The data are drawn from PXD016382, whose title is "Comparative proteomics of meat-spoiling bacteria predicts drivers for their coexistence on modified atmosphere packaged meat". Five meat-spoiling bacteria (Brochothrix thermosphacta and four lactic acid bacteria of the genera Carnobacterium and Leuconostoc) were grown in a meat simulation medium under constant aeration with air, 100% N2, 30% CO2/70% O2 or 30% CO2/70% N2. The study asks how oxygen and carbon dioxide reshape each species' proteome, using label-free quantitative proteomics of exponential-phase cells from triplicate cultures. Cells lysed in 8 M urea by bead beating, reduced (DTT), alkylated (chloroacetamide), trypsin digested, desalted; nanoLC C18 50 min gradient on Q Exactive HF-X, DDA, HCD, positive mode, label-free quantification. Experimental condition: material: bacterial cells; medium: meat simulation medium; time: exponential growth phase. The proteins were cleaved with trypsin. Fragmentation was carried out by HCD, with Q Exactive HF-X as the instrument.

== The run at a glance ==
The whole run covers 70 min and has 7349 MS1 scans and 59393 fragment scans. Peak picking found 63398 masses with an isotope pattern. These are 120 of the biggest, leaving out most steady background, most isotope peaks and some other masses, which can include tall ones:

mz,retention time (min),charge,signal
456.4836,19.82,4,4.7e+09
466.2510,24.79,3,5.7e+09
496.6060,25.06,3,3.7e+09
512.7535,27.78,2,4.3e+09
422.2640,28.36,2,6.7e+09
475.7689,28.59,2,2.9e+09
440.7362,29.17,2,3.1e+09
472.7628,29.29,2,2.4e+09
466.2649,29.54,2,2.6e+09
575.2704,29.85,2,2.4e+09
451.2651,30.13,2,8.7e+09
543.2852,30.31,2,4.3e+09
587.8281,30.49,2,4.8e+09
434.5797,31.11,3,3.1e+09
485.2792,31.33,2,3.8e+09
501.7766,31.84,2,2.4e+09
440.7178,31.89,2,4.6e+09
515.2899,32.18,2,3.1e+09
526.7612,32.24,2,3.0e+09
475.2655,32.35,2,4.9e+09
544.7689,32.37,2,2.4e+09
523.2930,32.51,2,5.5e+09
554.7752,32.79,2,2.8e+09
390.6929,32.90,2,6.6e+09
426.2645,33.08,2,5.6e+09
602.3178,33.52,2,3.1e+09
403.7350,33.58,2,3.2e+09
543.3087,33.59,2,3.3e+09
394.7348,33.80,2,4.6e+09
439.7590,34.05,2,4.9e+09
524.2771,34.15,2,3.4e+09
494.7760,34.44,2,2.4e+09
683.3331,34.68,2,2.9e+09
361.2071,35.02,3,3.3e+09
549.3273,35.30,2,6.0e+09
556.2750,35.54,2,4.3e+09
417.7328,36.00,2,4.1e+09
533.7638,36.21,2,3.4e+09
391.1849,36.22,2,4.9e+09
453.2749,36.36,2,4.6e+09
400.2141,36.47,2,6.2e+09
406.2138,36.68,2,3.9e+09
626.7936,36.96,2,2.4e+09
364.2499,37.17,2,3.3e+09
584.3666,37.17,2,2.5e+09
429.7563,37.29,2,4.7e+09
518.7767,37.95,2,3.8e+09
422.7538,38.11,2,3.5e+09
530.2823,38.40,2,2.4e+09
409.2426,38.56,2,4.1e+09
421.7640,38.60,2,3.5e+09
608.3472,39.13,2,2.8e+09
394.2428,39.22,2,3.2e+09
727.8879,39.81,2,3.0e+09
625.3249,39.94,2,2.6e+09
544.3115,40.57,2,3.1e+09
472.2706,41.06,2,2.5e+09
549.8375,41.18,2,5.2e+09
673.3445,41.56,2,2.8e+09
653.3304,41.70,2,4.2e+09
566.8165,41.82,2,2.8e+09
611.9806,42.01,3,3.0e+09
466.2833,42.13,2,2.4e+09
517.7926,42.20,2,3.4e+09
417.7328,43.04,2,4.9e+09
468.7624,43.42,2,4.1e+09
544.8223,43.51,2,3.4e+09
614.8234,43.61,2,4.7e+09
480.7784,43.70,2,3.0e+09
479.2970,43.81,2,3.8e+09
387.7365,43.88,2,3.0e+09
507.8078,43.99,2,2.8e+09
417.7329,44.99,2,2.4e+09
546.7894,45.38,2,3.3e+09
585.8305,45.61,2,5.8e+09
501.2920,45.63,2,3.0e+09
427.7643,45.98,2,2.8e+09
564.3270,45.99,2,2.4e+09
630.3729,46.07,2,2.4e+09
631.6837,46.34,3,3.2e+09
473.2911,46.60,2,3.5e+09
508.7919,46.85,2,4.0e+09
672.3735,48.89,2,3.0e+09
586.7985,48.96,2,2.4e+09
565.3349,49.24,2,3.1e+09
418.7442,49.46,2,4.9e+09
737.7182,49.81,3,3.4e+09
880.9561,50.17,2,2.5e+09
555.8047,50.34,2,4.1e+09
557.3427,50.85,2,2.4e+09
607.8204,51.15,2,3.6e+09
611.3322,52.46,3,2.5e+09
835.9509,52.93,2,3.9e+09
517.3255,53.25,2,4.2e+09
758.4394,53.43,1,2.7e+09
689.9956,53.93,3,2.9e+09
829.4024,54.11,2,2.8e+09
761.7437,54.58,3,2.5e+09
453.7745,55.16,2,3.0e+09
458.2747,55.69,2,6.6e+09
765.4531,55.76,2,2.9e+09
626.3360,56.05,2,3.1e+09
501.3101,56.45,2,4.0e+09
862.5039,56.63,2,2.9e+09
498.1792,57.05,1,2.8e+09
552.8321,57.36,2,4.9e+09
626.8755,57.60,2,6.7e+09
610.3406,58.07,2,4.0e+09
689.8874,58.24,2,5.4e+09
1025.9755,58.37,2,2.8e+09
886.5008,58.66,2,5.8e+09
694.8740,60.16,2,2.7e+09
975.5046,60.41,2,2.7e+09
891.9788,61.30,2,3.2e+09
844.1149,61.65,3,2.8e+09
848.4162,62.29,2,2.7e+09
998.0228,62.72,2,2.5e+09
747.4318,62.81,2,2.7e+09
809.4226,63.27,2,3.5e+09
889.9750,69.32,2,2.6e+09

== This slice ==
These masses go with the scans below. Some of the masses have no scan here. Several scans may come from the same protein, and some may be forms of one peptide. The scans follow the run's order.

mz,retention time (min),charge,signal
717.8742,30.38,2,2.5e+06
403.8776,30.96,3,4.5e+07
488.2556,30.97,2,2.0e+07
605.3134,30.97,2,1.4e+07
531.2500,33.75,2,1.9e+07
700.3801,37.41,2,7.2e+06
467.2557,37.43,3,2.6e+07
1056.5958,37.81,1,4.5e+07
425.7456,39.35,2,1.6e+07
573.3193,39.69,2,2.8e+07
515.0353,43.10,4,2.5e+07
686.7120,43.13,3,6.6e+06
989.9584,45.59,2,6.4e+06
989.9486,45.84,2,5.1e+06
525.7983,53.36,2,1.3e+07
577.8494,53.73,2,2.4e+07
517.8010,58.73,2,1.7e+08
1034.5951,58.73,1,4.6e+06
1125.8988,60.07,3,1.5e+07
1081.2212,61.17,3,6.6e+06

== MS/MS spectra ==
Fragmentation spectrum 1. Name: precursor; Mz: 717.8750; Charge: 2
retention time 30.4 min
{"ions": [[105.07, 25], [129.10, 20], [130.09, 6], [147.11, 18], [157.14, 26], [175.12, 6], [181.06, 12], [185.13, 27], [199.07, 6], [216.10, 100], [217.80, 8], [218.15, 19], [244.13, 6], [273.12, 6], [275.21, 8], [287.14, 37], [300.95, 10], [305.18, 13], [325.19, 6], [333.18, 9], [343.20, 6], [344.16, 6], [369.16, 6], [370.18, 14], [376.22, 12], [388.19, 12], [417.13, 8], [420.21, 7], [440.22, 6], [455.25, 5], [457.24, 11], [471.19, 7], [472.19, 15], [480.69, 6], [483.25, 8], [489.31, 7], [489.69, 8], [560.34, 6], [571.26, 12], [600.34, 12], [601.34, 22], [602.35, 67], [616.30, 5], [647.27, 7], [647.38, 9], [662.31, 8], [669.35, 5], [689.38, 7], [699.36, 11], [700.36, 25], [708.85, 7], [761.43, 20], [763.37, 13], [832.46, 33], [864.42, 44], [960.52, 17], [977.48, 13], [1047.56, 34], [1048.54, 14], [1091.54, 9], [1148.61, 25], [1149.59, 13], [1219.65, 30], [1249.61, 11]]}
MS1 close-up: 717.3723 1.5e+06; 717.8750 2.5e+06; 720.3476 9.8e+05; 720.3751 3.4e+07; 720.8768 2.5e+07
Call: TNATSGN(deam)LDRSVAK
Match probability: 85%
Next best: TNATSGNLDR(cit)SVAK (confidence 10%)
Same sequence; the site is what is uncertain.
From: Aspartate ammonia-lyase (C122C_1605, A0A9Q3XS65)
Matched peaks, taking the likeliest candidate:
129.10	y1-H2O
130.09	y1-NH3
147.11	y1
199.07	b2-NH3
216.10	b2
218.15	y2
287.14	b3
370.18	b4-H2O
388.19	b4
647.27	b7
960.52	y9
1047.56	y10
1148.61	y11
1219.65	y12

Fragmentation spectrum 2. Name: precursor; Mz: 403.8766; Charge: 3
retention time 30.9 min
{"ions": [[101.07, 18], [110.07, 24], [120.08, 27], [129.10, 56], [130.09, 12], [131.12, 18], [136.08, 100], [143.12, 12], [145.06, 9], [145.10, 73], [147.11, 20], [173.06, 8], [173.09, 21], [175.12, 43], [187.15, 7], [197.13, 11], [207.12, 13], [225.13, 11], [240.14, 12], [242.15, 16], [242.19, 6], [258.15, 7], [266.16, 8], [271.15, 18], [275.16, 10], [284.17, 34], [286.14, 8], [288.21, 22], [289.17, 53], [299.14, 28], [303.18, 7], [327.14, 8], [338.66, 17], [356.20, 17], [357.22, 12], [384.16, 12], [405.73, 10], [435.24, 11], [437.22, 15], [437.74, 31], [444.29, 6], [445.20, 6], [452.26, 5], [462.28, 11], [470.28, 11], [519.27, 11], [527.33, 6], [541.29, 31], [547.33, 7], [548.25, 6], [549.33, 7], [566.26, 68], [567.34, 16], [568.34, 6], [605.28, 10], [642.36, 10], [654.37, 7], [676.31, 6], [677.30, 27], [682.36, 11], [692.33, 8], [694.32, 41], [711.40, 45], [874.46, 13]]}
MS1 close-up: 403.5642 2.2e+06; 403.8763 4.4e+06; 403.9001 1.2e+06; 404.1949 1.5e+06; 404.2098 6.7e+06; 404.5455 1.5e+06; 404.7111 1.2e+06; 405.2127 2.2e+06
Call: TAYYGIHTQR
Match probability: 99%
Next best: n/a
From: Aspartate ammonia-lyase (C122C_1605, A0A9Q3XS65)
Matched peaks:
101.07	Q immonium
110.07	H immonium
136.08	Y immonium
145.10	a2
173.09	b2
175.12	y1
271.15	y4^2
303.18	y2
356.20	y6^2
384.16	internal YYG
437.74	y7^2
519.27	y8^2
541.29	y4
654.37	y5
711.40	y6
874.46	y7

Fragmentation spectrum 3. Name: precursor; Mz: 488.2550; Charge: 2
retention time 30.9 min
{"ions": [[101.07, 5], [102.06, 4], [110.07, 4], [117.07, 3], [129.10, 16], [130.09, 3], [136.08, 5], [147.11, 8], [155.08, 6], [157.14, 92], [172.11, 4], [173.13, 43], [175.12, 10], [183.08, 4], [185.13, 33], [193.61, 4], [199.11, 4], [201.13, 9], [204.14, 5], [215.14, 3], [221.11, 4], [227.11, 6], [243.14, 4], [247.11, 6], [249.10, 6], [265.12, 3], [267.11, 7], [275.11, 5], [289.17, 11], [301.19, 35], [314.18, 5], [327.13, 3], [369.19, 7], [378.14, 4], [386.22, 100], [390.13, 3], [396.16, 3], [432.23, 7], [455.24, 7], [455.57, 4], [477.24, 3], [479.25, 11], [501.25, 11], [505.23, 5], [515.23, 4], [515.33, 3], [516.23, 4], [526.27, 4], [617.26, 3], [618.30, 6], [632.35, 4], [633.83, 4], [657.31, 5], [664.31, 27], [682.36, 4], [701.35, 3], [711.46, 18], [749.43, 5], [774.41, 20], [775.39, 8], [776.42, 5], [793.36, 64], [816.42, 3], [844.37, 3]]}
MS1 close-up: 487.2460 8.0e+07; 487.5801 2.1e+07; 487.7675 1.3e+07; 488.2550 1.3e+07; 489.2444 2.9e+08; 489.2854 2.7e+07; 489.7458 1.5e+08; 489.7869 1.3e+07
Call: QAGSSIMPGK
Match probability: 90%
Next best: n/a
From: Aspartate ammonia-lyase (C122C_1605, A0A9Q3XS65)
Matched peaks:
101.07	a1
129.10	y1-H2O
130.09	y1-NH3
147.11	y1
172.11	a2
183.08	b2-NH3
204.14	y2
301.19	y3
327.13	b4-NH3
432.23	y4
479.25	prec-H2O^2
526.27	b6-H2O
632.35	y6
657.31	b7-H2O
Apparently also in the isolation window: AIEYDPNR (2+), giving y1 175.12, b2 185.13, y2 289.17, b3 314.18, y3 386.22, b4 477.24, y4 501.25, y5 664.31, y6 793.36

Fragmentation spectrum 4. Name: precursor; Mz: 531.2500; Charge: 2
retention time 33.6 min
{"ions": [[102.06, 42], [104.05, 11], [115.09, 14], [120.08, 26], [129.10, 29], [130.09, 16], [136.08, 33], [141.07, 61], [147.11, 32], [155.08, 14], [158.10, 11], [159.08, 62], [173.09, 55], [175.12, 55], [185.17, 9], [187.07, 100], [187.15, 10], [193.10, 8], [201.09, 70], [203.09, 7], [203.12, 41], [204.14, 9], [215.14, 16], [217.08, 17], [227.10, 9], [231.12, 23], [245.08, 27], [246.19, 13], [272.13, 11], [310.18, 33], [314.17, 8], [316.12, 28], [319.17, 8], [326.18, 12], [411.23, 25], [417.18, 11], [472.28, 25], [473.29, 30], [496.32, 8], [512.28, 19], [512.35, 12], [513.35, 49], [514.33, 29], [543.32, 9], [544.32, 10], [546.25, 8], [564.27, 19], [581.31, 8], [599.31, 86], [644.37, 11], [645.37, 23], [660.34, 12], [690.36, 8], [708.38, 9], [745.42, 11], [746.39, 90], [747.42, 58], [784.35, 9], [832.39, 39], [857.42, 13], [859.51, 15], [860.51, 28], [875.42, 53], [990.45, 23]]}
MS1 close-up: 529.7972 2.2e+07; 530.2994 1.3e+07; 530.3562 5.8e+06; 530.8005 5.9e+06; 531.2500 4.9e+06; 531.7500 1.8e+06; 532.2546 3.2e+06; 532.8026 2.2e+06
Call: ADEFSTTYK
Match probability: 99%
Next best: n/a
From: Aspartate ammonia-lyase (C122C_1605, A0A9Q3XS65)
Matched peaks:
102.06	E immonium
120.08	F immonium
129.10	y1-H2O
130.09	y1-NH3
136.08	Y immonium
147.11	y1
159.08	a2
187.07	b2
310.18	y2
316.12	b3
411.23	y3
512.28	y4
581.31	y5-H2O
599.31	y5
857.42	y7-H2O
875.42	y7
990.45	y8
Apparently also in the isolation window: AEITTAPEVK (2+), giving b2 201.09, y2 246.19, b3 314.17, y4 472.28, y5 543.32, y6 644.37, y7 745.42

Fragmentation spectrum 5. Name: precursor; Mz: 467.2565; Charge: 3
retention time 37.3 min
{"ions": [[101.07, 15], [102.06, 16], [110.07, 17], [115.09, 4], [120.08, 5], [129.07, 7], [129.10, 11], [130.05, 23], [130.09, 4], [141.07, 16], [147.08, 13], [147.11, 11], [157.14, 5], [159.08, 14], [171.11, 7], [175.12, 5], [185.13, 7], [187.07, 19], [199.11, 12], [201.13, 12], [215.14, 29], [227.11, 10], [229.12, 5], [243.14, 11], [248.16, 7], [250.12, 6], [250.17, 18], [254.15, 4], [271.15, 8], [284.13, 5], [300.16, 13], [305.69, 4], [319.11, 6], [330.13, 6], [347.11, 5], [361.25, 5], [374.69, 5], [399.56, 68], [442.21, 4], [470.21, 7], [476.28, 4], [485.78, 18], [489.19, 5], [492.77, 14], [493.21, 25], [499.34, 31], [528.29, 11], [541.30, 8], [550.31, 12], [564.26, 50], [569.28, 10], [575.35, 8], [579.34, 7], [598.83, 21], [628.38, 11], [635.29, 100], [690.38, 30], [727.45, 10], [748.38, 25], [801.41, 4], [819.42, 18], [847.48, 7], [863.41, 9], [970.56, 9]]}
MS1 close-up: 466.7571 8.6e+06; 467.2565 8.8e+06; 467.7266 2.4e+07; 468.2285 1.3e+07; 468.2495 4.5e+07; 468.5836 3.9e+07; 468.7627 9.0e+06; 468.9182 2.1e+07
Call: TPEHGLVLHAPTQ
Match probability: 90%
Next best: n/a
From: Aspartate ammonia-lyase (C122C_1605, A0A9Q3XS65)
Matched peaks:
101.07	Q immonium
102.06	E immonium
110.07	H immonium
129.07	y1-H2O
130.05	y1-NH3
147.08	y1
171.11	a2
199.11	b2
300.16	a3
492.77	b9^2
528.29	b10^2
847.48	b8
Apparently also in the isolation window: LEDVDLTK (2+), giving y1 147.11, b2 243.14, y2 248.16, y3 361.25, y4 476.28, y5 575.35, y6 690.38, y7 819.42

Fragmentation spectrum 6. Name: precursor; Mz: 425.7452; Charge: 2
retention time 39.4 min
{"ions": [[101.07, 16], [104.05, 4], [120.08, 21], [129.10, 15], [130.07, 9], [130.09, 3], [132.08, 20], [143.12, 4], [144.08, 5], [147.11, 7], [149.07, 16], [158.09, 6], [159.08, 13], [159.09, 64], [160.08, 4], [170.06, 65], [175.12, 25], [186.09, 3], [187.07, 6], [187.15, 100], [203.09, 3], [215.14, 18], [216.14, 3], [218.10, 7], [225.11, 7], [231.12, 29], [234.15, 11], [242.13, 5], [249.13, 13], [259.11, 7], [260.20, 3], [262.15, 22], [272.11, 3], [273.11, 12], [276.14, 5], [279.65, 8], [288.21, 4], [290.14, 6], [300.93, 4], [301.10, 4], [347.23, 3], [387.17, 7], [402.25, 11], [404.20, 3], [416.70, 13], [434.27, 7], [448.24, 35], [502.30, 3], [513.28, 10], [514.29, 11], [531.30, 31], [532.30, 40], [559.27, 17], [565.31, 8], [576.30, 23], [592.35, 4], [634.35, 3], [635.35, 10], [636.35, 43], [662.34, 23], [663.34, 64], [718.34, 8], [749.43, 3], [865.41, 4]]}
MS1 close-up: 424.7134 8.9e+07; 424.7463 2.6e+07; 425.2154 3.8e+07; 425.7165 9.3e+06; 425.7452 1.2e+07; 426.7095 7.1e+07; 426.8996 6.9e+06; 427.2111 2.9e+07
Call: TLAMSLSK
Match probability: 99%
Next best: n/a
From: Aspartate ammonia-lyase (C122C_1605, A0A9Q3XS65)
Matched peaks:
104.05	M immonium
129.10	y1-H2O
130.09	y1-NH3
147.11	y1
187.15	a2
215.14	b2
234.15	y2
347.23	y3
434.27	y4
565.31	y5
636.35	y6
749.43	y7

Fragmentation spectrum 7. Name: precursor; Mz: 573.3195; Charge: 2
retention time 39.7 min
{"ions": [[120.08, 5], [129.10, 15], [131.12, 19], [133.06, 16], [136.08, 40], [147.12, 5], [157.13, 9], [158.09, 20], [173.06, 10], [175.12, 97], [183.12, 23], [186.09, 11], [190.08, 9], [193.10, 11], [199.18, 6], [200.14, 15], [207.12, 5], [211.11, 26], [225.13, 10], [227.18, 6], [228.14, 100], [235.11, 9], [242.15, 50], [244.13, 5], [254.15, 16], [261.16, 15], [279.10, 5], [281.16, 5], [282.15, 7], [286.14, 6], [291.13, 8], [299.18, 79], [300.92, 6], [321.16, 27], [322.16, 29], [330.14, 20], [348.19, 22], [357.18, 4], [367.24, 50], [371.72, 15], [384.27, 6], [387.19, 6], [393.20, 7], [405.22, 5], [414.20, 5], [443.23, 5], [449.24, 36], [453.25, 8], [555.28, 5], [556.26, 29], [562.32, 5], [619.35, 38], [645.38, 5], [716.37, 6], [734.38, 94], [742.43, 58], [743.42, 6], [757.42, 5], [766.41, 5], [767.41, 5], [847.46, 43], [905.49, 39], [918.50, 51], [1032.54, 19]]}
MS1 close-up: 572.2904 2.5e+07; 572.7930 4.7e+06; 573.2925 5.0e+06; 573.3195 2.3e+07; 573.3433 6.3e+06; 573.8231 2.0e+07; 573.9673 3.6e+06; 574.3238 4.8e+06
Call: LNAIDGITSNK
Match probability: 99%
Next best: n/a
From: Aspartate ammonia-lyase (C122C_1605, A0A9Q3XS65)
Matched peaks:
129.10	y1-H2O
147.12	y1
158.09	internal NA-CO
173.06	internal DG
186.09	internal NA
200.14	a2
211.11	b2-NH3
228.14	b2
244.13	y2-NH3
261.16	y2
281.16	b3-H2O
282.15	b3-NH3
286.14	internal IDG
299.18	b3
348.19	y3
357.18	internal AIDG
387.19	internal DGIT
414.20	internal NAID
449.24	y4
562.32	y5
619.35	y6
716.37	y7-H2O
734.38	y7
847.46	y8
918.50	y9
1032.54	y10

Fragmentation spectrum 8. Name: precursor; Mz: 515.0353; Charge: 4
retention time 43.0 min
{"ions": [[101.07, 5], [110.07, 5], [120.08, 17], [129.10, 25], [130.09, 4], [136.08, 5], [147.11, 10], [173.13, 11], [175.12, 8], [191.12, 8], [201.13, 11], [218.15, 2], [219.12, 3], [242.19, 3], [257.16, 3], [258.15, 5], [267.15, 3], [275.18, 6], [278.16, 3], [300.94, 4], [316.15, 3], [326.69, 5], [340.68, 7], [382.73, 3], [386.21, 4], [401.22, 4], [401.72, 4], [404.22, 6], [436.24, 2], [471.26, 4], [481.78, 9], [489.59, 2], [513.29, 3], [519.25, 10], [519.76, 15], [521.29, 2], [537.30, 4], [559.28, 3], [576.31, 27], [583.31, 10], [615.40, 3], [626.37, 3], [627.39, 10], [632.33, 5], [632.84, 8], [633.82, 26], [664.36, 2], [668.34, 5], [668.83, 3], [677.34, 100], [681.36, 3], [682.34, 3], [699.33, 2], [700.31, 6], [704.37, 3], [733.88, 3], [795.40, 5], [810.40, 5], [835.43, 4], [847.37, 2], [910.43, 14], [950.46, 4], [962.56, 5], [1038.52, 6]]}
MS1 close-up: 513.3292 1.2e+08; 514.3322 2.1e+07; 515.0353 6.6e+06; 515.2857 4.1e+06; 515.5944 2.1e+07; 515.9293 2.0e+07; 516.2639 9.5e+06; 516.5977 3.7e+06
Call: ALHNFPISSQPTHPELIR
Match probability: 90%
Next best: n/a
From: Aspartate ammonia-lyase (C122C_1605, A0A9Q3XS65)
Matched peaks:
101.07	Q immonium
110.07	H immonium
120.08	F immonium
175.12	y1
340.68	b6^2
382.73	y6^2
436.24	b4
481.78	y8^2
537.30	y9-NH3^2
583.31	b5
627.39	y5
632.84	y11^2
962.56	y8

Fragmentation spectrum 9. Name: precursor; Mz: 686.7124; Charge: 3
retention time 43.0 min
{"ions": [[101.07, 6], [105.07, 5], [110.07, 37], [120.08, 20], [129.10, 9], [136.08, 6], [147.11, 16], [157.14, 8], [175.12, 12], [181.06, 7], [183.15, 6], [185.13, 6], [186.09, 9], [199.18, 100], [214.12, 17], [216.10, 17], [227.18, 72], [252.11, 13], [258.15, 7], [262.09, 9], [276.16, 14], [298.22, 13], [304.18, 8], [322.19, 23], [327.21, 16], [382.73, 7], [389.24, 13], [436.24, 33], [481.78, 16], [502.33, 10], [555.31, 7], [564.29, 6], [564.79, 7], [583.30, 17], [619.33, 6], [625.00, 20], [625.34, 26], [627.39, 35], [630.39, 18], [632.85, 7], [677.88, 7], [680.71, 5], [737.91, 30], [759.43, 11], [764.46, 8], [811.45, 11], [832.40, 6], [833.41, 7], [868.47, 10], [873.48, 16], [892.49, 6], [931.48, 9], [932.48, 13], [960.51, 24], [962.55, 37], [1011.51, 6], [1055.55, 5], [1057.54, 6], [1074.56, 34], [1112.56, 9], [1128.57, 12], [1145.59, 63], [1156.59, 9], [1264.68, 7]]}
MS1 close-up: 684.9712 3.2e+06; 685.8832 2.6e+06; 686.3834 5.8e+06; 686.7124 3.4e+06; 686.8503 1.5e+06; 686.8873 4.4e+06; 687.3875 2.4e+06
Call: ALHNFPISSQPTHPELIR as its M+1 isotope
Match probability: 99%
Next best: n/a
From: Aspartate ammonia-lyase (C122C_1605, A0A9Q3XS65)
Matched peaks:
101.07	Q immonium
110.07	H immonium
120.08	F immonium
157.14	a2
175.12	y1
185.13	b2
304.18	b3-H2O
322.19	b3
382.73	y6^2
436.24	b4
481.78	y8^2
555.31	a5
583.30	b5
625.00	y16^3
625.34	y16^3 M+1
627.39	y5
632.85	y11^2
680.71	prec-NH3^3
737.91	y13^2
764.46	y6
811.45	y14^2
868.47	y15^2
962.55	y8
1264.68	y11

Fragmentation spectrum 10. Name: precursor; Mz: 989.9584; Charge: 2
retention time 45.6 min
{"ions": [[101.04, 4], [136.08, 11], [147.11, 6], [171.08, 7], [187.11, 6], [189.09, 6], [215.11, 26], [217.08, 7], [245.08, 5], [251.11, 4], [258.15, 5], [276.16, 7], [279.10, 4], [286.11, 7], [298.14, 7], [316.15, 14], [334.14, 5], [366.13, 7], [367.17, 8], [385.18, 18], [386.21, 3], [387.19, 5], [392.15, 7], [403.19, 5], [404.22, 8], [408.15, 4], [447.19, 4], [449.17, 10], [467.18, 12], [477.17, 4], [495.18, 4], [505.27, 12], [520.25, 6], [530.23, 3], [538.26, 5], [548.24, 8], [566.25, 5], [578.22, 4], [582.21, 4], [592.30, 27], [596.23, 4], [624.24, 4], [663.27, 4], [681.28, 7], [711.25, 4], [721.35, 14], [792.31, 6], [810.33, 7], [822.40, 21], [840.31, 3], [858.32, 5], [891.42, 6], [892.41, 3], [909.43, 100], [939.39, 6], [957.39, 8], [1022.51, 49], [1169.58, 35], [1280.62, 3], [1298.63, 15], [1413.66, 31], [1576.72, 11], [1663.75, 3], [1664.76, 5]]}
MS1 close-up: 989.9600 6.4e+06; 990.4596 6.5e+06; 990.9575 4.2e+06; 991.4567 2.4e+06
Call: VDTSYDEFISTESTQEK
Match probability: 99%
Next best: n/a
From: ABC transporter ATP-binding protein uup (C122C_1220, A0A9Q3SY30)
Matched peaks:
136.08	Y immonium
147.11	y1
171.08	internal TS-H2O
187.11	a2
189.09	internal TS
215.11	b2
217.08	internal DT
245.08	internal DE
251.11	internal SY
258.15	y2-H2O
276.16	y2
279.10	internal YD
298.14	b3-H2O
316.15	b3
366.13	internal SYD
385.18	b4-H2O
386.21	y3-H2O
387.19	y3-NH3
392.15	internal DEF
403.19	b4
404.22	y3
408.15	internal YDE
467.18	internal DTSY
495.18	internal SYDE
505.27	y4
538.26	a5
548.24	b5-H2O
566.25	b5
592.30	y5
663.27	b6-H2O
681.28	b6
721.35	y6
792.31	b7-H2O
810.33	b7
822.40	y7
891.42	y8-H2O
909.43	y8
939.39	b8-H2O
957.39	b8
1022.51	y9
1169.58	y10
1280.62	y11-H2O
1298.63	y11
1413.66	y12
1576.72	y13
1663.75	y14
1664.76	y14 M+1

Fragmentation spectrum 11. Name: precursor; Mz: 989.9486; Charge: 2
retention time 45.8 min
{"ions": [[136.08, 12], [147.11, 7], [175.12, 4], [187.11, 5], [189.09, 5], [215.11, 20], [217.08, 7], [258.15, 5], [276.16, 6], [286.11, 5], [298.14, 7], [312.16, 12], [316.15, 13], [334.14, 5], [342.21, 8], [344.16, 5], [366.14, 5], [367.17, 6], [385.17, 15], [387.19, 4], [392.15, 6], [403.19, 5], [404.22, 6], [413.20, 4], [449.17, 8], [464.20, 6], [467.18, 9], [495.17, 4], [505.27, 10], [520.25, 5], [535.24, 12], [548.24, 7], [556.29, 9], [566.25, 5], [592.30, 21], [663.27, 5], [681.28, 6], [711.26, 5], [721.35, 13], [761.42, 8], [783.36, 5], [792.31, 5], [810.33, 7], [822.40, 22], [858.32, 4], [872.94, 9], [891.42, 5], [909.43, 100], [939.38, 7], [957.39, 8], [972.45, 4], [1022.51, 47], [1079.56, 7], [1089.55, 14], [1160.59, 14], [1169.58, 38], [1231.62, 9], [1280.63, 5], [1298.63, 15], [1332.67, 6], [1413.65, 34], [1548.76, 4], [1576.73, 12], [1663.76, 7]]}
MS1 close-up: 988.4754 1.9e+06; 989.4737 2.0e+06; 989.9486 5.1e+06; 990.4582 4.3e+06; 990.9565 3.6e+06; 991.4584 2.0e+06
Same precursor as scan 10 and at about the same time. Shared peaks include scan 10's y7, y8, y9, y10, y11, y12, y13 and y14.
Call: VDTSYDEFISTESTQEK
Match probability: 90%
Next best: n/a
From: ABC transporter ATP-binding protein uup (C122C_1220, A0A9Q3SY30)
Matched peaks:
136.08	Y immonium
147.11	y1
187.11	a2
189.09	internal TS
215.11	b2
217.08	internal DT
258.15	y2-H2O
276.16	y2
298.14	b3-H2O
316.15	b3
366.14	internal SYD
385.17	b4-H2O
387.19	y3-NH3
392.15	internal DEF
403.19	b4
404.22	y3
467.18	internal DTSY
505.27	y4
548.24	b5-H2O
566.25	b5
592.30	y5
663.27	b6-H2O
681.28	b6
721.35	y6
792.31	b7-H2O
810.33	b7
822.40	y7
891.42	y8-H2O
909.43	y8
939.38	b8-H2O
957.39	b8
1022.51	y9
1169.58	y10
1280.63	y11-H2O
1298.63	y11
1413.65	y12
1576.73	y13
1663.76	y14

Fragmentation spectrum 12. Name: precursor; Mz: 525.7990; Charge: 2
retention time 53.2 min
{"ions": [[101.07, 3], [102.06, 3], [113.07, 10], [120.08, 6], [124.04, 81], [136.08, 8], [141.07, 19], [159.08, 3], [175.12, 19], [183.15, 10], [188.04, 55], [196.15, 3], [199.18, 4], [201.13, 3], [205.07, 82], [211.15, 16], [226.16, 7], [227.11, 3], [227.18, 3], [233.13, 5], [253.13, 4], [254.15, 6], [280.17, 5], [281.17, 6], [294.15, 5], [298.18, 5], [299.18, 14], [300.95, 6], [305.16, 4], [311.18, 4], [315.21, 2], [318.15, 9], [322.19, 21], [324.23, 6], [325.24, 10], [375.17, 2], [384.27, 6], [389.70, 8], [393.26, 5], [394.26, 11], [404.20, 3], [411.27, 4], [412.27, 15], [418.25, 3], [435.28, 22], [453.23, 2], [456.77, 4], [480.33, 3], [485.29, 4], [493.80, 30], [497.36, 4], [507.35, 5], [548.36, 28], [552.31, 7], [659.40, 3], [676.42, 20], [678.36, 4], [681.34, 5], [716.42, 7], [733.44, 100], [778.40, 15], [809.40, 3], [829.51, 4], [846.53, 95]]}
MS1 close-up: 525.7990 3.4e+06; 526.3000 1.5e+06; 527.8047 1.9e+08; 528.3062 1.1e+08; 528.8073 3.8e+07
Call: GM(ox)LGQLLFR
Match probability: 99%
Next best: n/a
From: ABC transporter ATP-binding protein uup (C122C_1220, A0A9Q3SY30)
Matched peaks:
101.07	Q immonium
120.08	F immonium
141.07	b2-CH4SO
175.12	y1
199.18	internal LL-CO
205.07	b2
227.18	internal LL
254.15	b3-CH4SO
305.16	y2-NH3
311.18	b4-CH4SO
318.15	b3
322.19	y2
375.17	b4
418.25	y3-NH3
435.28	y3
493.80	prec-CH4SO^2
548.36	y4
659.40	y5-NH3
676.42	y5
716.42	y6-NH3
733.44	y6
829.51	y7-NH3
846.53	y7

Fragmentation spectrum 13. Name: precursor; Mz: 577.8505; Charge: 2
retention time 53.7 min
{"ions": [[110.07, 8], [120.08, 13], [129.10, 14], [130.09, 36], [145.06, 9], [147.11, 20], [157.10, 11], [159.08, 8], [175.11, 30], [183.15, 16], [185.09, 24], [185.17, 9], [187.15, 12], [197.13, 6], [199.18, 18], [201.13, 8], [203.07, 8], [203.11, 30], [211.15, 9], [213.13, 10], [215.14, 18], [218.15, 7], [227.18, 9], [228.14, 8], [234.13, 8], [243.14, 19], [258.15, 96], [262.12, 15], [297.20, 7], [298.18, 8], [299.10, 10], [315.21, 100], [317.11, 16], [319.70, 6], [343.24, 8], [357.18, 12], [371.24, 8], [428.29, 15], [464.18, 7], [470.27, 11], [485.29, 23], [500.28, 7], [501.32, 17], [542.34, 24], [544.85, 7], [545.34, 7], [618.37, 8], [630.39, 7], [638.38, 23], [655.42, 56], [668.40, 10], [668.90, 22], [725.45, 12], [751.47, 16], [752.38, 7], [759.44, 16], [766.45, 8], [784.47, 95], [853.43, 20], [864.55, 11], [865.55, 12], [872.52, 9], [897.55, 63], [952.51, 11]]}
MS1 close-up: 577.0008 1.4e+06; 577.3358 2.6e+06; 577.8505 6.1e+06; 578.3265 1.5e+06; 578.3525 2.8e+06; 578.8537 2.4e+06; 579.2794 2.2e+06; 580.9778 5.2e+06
Call: SGLLEINLPAK
Match probability: 99%
Next best: n/a
From: Aspartate ammonia-lyase (C122C_1605, A0A9Q3XS65)
Matched peaks:
129.10	y1-H2O
130.09	y1-NH3
145.06	b2
147.11	y1
183.15	internal LP-CO
199.18	internal LL-CO
201.13	y2-NH3
211.15	internal LP
215.14	internal LE-CO
218.15	y2
227.18	internal LL
228.14	internal IN
243.14	internal LE
258.15	b3
297.20	y3-H2O
298.18	y3-NH3
315.21	y3
343.24	a4
357.18	internal EIN
371.24	b4
428.29	y4
470.27	internal LEIN
500.28	b5
542.34	y5
655.42	y6
766.45	y7-H2O
784.47	y7
897.55	y8

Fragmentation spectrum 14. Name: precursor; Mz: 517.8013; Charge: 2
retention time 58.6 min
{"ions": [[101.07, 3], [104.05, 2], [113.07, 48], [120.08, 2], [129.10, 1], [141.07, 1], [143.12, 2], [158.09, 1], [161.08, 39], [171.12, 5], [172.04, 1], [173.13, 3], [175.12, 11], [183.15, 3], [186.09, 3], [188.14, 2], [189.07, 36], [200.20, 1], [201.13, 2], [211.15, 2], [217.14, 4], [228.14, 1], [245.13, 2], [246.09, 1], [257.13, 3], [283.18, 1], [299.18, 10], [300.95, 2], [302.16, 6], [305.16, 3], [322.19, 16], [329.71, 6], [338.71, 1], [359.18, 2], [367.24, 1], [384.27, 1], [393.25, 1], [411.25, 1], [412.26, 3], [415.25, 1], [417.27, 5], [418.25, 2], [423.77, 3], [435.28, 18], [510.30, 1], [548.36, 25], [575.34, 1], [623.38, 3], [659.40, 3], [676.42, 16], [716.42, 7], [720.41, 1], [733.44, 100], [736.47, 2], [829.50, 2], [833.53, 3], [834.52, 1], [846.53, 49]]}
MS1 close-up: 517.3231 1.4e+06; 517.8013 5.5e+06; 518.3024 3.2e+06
Compared with scan 12, this peptide measures about 16.00 Da lighter. Recurring here: scan 12's y1, y2, y3, y4, y5, y6 and y7. Shifted by that mass: that scan's b2 to 189.07, b3 to 302.16, b4 to 359.18.
Call: GMLGQLLFR
Match probability: 99%
Next best: n/a
From: ABC transporter ATP-binding protein uup (C122C_1220, A0A9Q3SY30)
Matched peaks:
101.07	Q immonium
104.05	M immonium
120.08	F immonium
143.12	internal LG-CO
158.09	y1-NH3
161.08	a2
171.12	internal LG
175.12	y1
186.09	internal GQ
189.07	b2
217.14	internal ML-CO
245.13	internal ML
299.18	internal LGQ
302.16	b3
305.16	y2-NH3
322.19	y2
338.71	y5^2
359.18	b4
412.26	internal LGQL
415.25	y7-NH3^2
417.27	y3-H2O
418.25	y3-NH3
423.77	y7^2
435.28	y3
548.36	y4
659.40	y5-NH3
676.42	y5
716.42	y6-NH3
733.44	y6
829.50	y7-NH3
846.53	y7

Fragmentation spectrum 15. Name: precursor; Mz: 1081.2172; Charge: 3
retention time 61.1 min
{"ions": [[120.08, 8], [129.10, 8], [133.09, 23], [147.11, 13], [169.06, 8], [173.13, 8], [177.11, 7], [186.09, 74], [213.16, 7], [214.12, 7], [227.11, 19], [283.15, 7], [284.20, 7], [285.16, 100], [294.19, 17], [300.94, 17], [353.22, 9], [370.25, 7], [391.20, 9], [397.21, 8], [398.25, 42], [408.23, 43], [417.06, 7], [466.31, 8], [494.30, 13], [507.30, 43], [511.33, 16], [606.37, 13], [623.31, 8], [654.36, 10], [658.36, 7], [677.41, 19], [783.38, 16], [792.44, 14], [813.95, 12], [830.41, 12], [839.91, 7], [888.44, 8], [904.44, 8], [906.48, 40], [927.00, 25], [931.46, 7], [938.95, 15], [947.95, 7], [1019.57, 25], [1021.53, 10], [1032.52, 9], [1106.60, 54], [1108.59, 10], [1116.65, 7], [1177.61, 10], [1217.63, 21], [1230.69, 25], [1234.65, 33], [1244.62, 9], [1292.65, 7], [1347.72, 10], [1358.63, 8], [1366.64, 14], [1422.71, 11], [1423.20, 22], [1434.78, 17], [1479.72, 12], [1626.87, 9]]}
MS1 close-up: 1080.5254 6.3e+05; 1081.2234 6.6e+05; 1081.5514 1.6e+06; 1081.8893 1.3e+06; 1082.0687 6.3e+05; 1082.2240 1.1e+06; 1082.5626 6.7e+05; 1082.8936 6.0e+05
Call: ANVLLM(ox)DDPTNHLDLESIQSLNDAVVNFK
Match probability: 99%
Next best: n/a
From: ABC transporter ATP-binding protein uup (C122C_1220, A0A9Q3SY30)
Matched peaks:
120.08	F immonium
129.10	y1-H2O
147.11	y1
169.06	b2-NH3
186.09	b2
213.16	internal VL
214.12	internal NV
285.16	b3
294.19	y2
370.25	a4
391.20	y3-NH3
398.25	b4
408.23	y3
494.30	b5-NH3
507.30	y4
511.33	b5
606.37	y5
658.36	b6
677.41	y6
783.38	b14^2
792.44	y7
839.91	b15^2
888.44	b8
904.44	b16^2
906.48	y8
938.95	b17-H2O^2
947.95	b17^2
1019.57	y9
1106.60	y10
1177.61	y21^2
1217.63	y11-NH3
1234.65	y11
1292.65	y23^2
1422.71	y25^2
1434.78	y13

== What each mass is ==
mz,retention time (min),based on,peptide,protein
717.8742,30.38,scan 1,TNATSGN(deam)LDRSVAK (site uncertain),Aspartate ammonia-lyase (A0A9Q3XS65)
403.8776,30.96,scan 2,TAYYGIHTQR,Aspartate ammonia-lyase (A0A9Q3XS65)
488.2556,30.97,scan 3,QAGSSIMPGK,Aspartate ammonia-lyase (A0A9Q3XS65)
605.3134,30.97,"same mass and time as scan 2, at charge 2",TAYYGIHTQR,Aspartate ammonia-lyase (A0A9Q3XS65)
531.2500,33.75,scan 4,ADEFSTTYK,Aspartate ammonia-lyase (A0A9Q3XS65)
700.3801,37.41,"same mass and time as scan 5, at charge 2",TPEHGLVLHAPTQ,Aspartate ammonia-lyase (A0A9Q3XS65)
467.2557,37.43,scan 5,TPEHGLVLHAPTQ,Aspartate ammonia-lyase (A0A9Q3XS65)
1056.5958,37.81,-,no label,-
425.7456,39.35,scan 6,TLAMSLSK,Aspartate ammonia-lyase (A0A9Q3XS65)
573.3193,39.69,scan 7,LNAIDGITSNK,Aspartate ammonia-lyase (A0A9Q3XS65)
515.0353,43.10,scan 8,ALHNFPISSQPTHPELIR,Aspartate ammonia-lyase (A0A9Q3XS65)
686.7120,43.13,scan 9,ALHNFPISSQPTHPELIR as its M+1 isotope,Aspartate ammonia-lyase (A0A9Q3XS65)
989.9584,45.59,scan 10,VDTSYDEFISTESTQEK,ABC transporter ATP-binding protein uup (A0A9Q3SY30)
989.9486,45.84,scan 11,VDTSYDEFISTESTQEK,ABC transporter ATP-binding protein uup (A0A9Q3SY30)
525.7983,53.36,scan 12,GM(ox)LGQLLFR,ABC transporter ATP-binding protein uup (A0A9Q3SY30)
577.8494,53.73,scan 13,SGLLEINLPAK,Aspartate ammonia-lyase (A0A9Q3XS65)
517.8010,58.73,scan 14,GMLGQLLFR,ABC transporter ATP-binding protein uup (A0A9Q3SY30)
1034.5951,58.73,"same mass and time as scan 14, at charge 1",GMLGQLLFR,ABC transporter ATP-binding protein uup (A0A9Q3SY30)
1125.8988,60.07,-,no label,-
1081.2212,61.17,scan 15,ANVLLM(ox)DDPTNHLDLESIQSLNDAVVNFK,ABC transporter ATP-binding protein uup (A0A9Q3SY30)

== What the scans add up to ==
- Scans 1, 2, 3, 4, 5, 6, 7, 8, 9 and 13: 9 peptides of Aspartate ammonia-lyase (C122C_1605, A0A9Q3XS65). These scans cover residues 16-43, 55-68, 172-180, 280-287, 301-321, 382-392 and 462-474 of its 474 residues.
- Scans 10, 11, 12, 14 and 15: 3 peptides of ABC transporter ATP-binding protein uup (C122C_1220, A0A9Q3SY30). These scans cover residues 422-430, 459-487 and 519-535 of its 540 residues.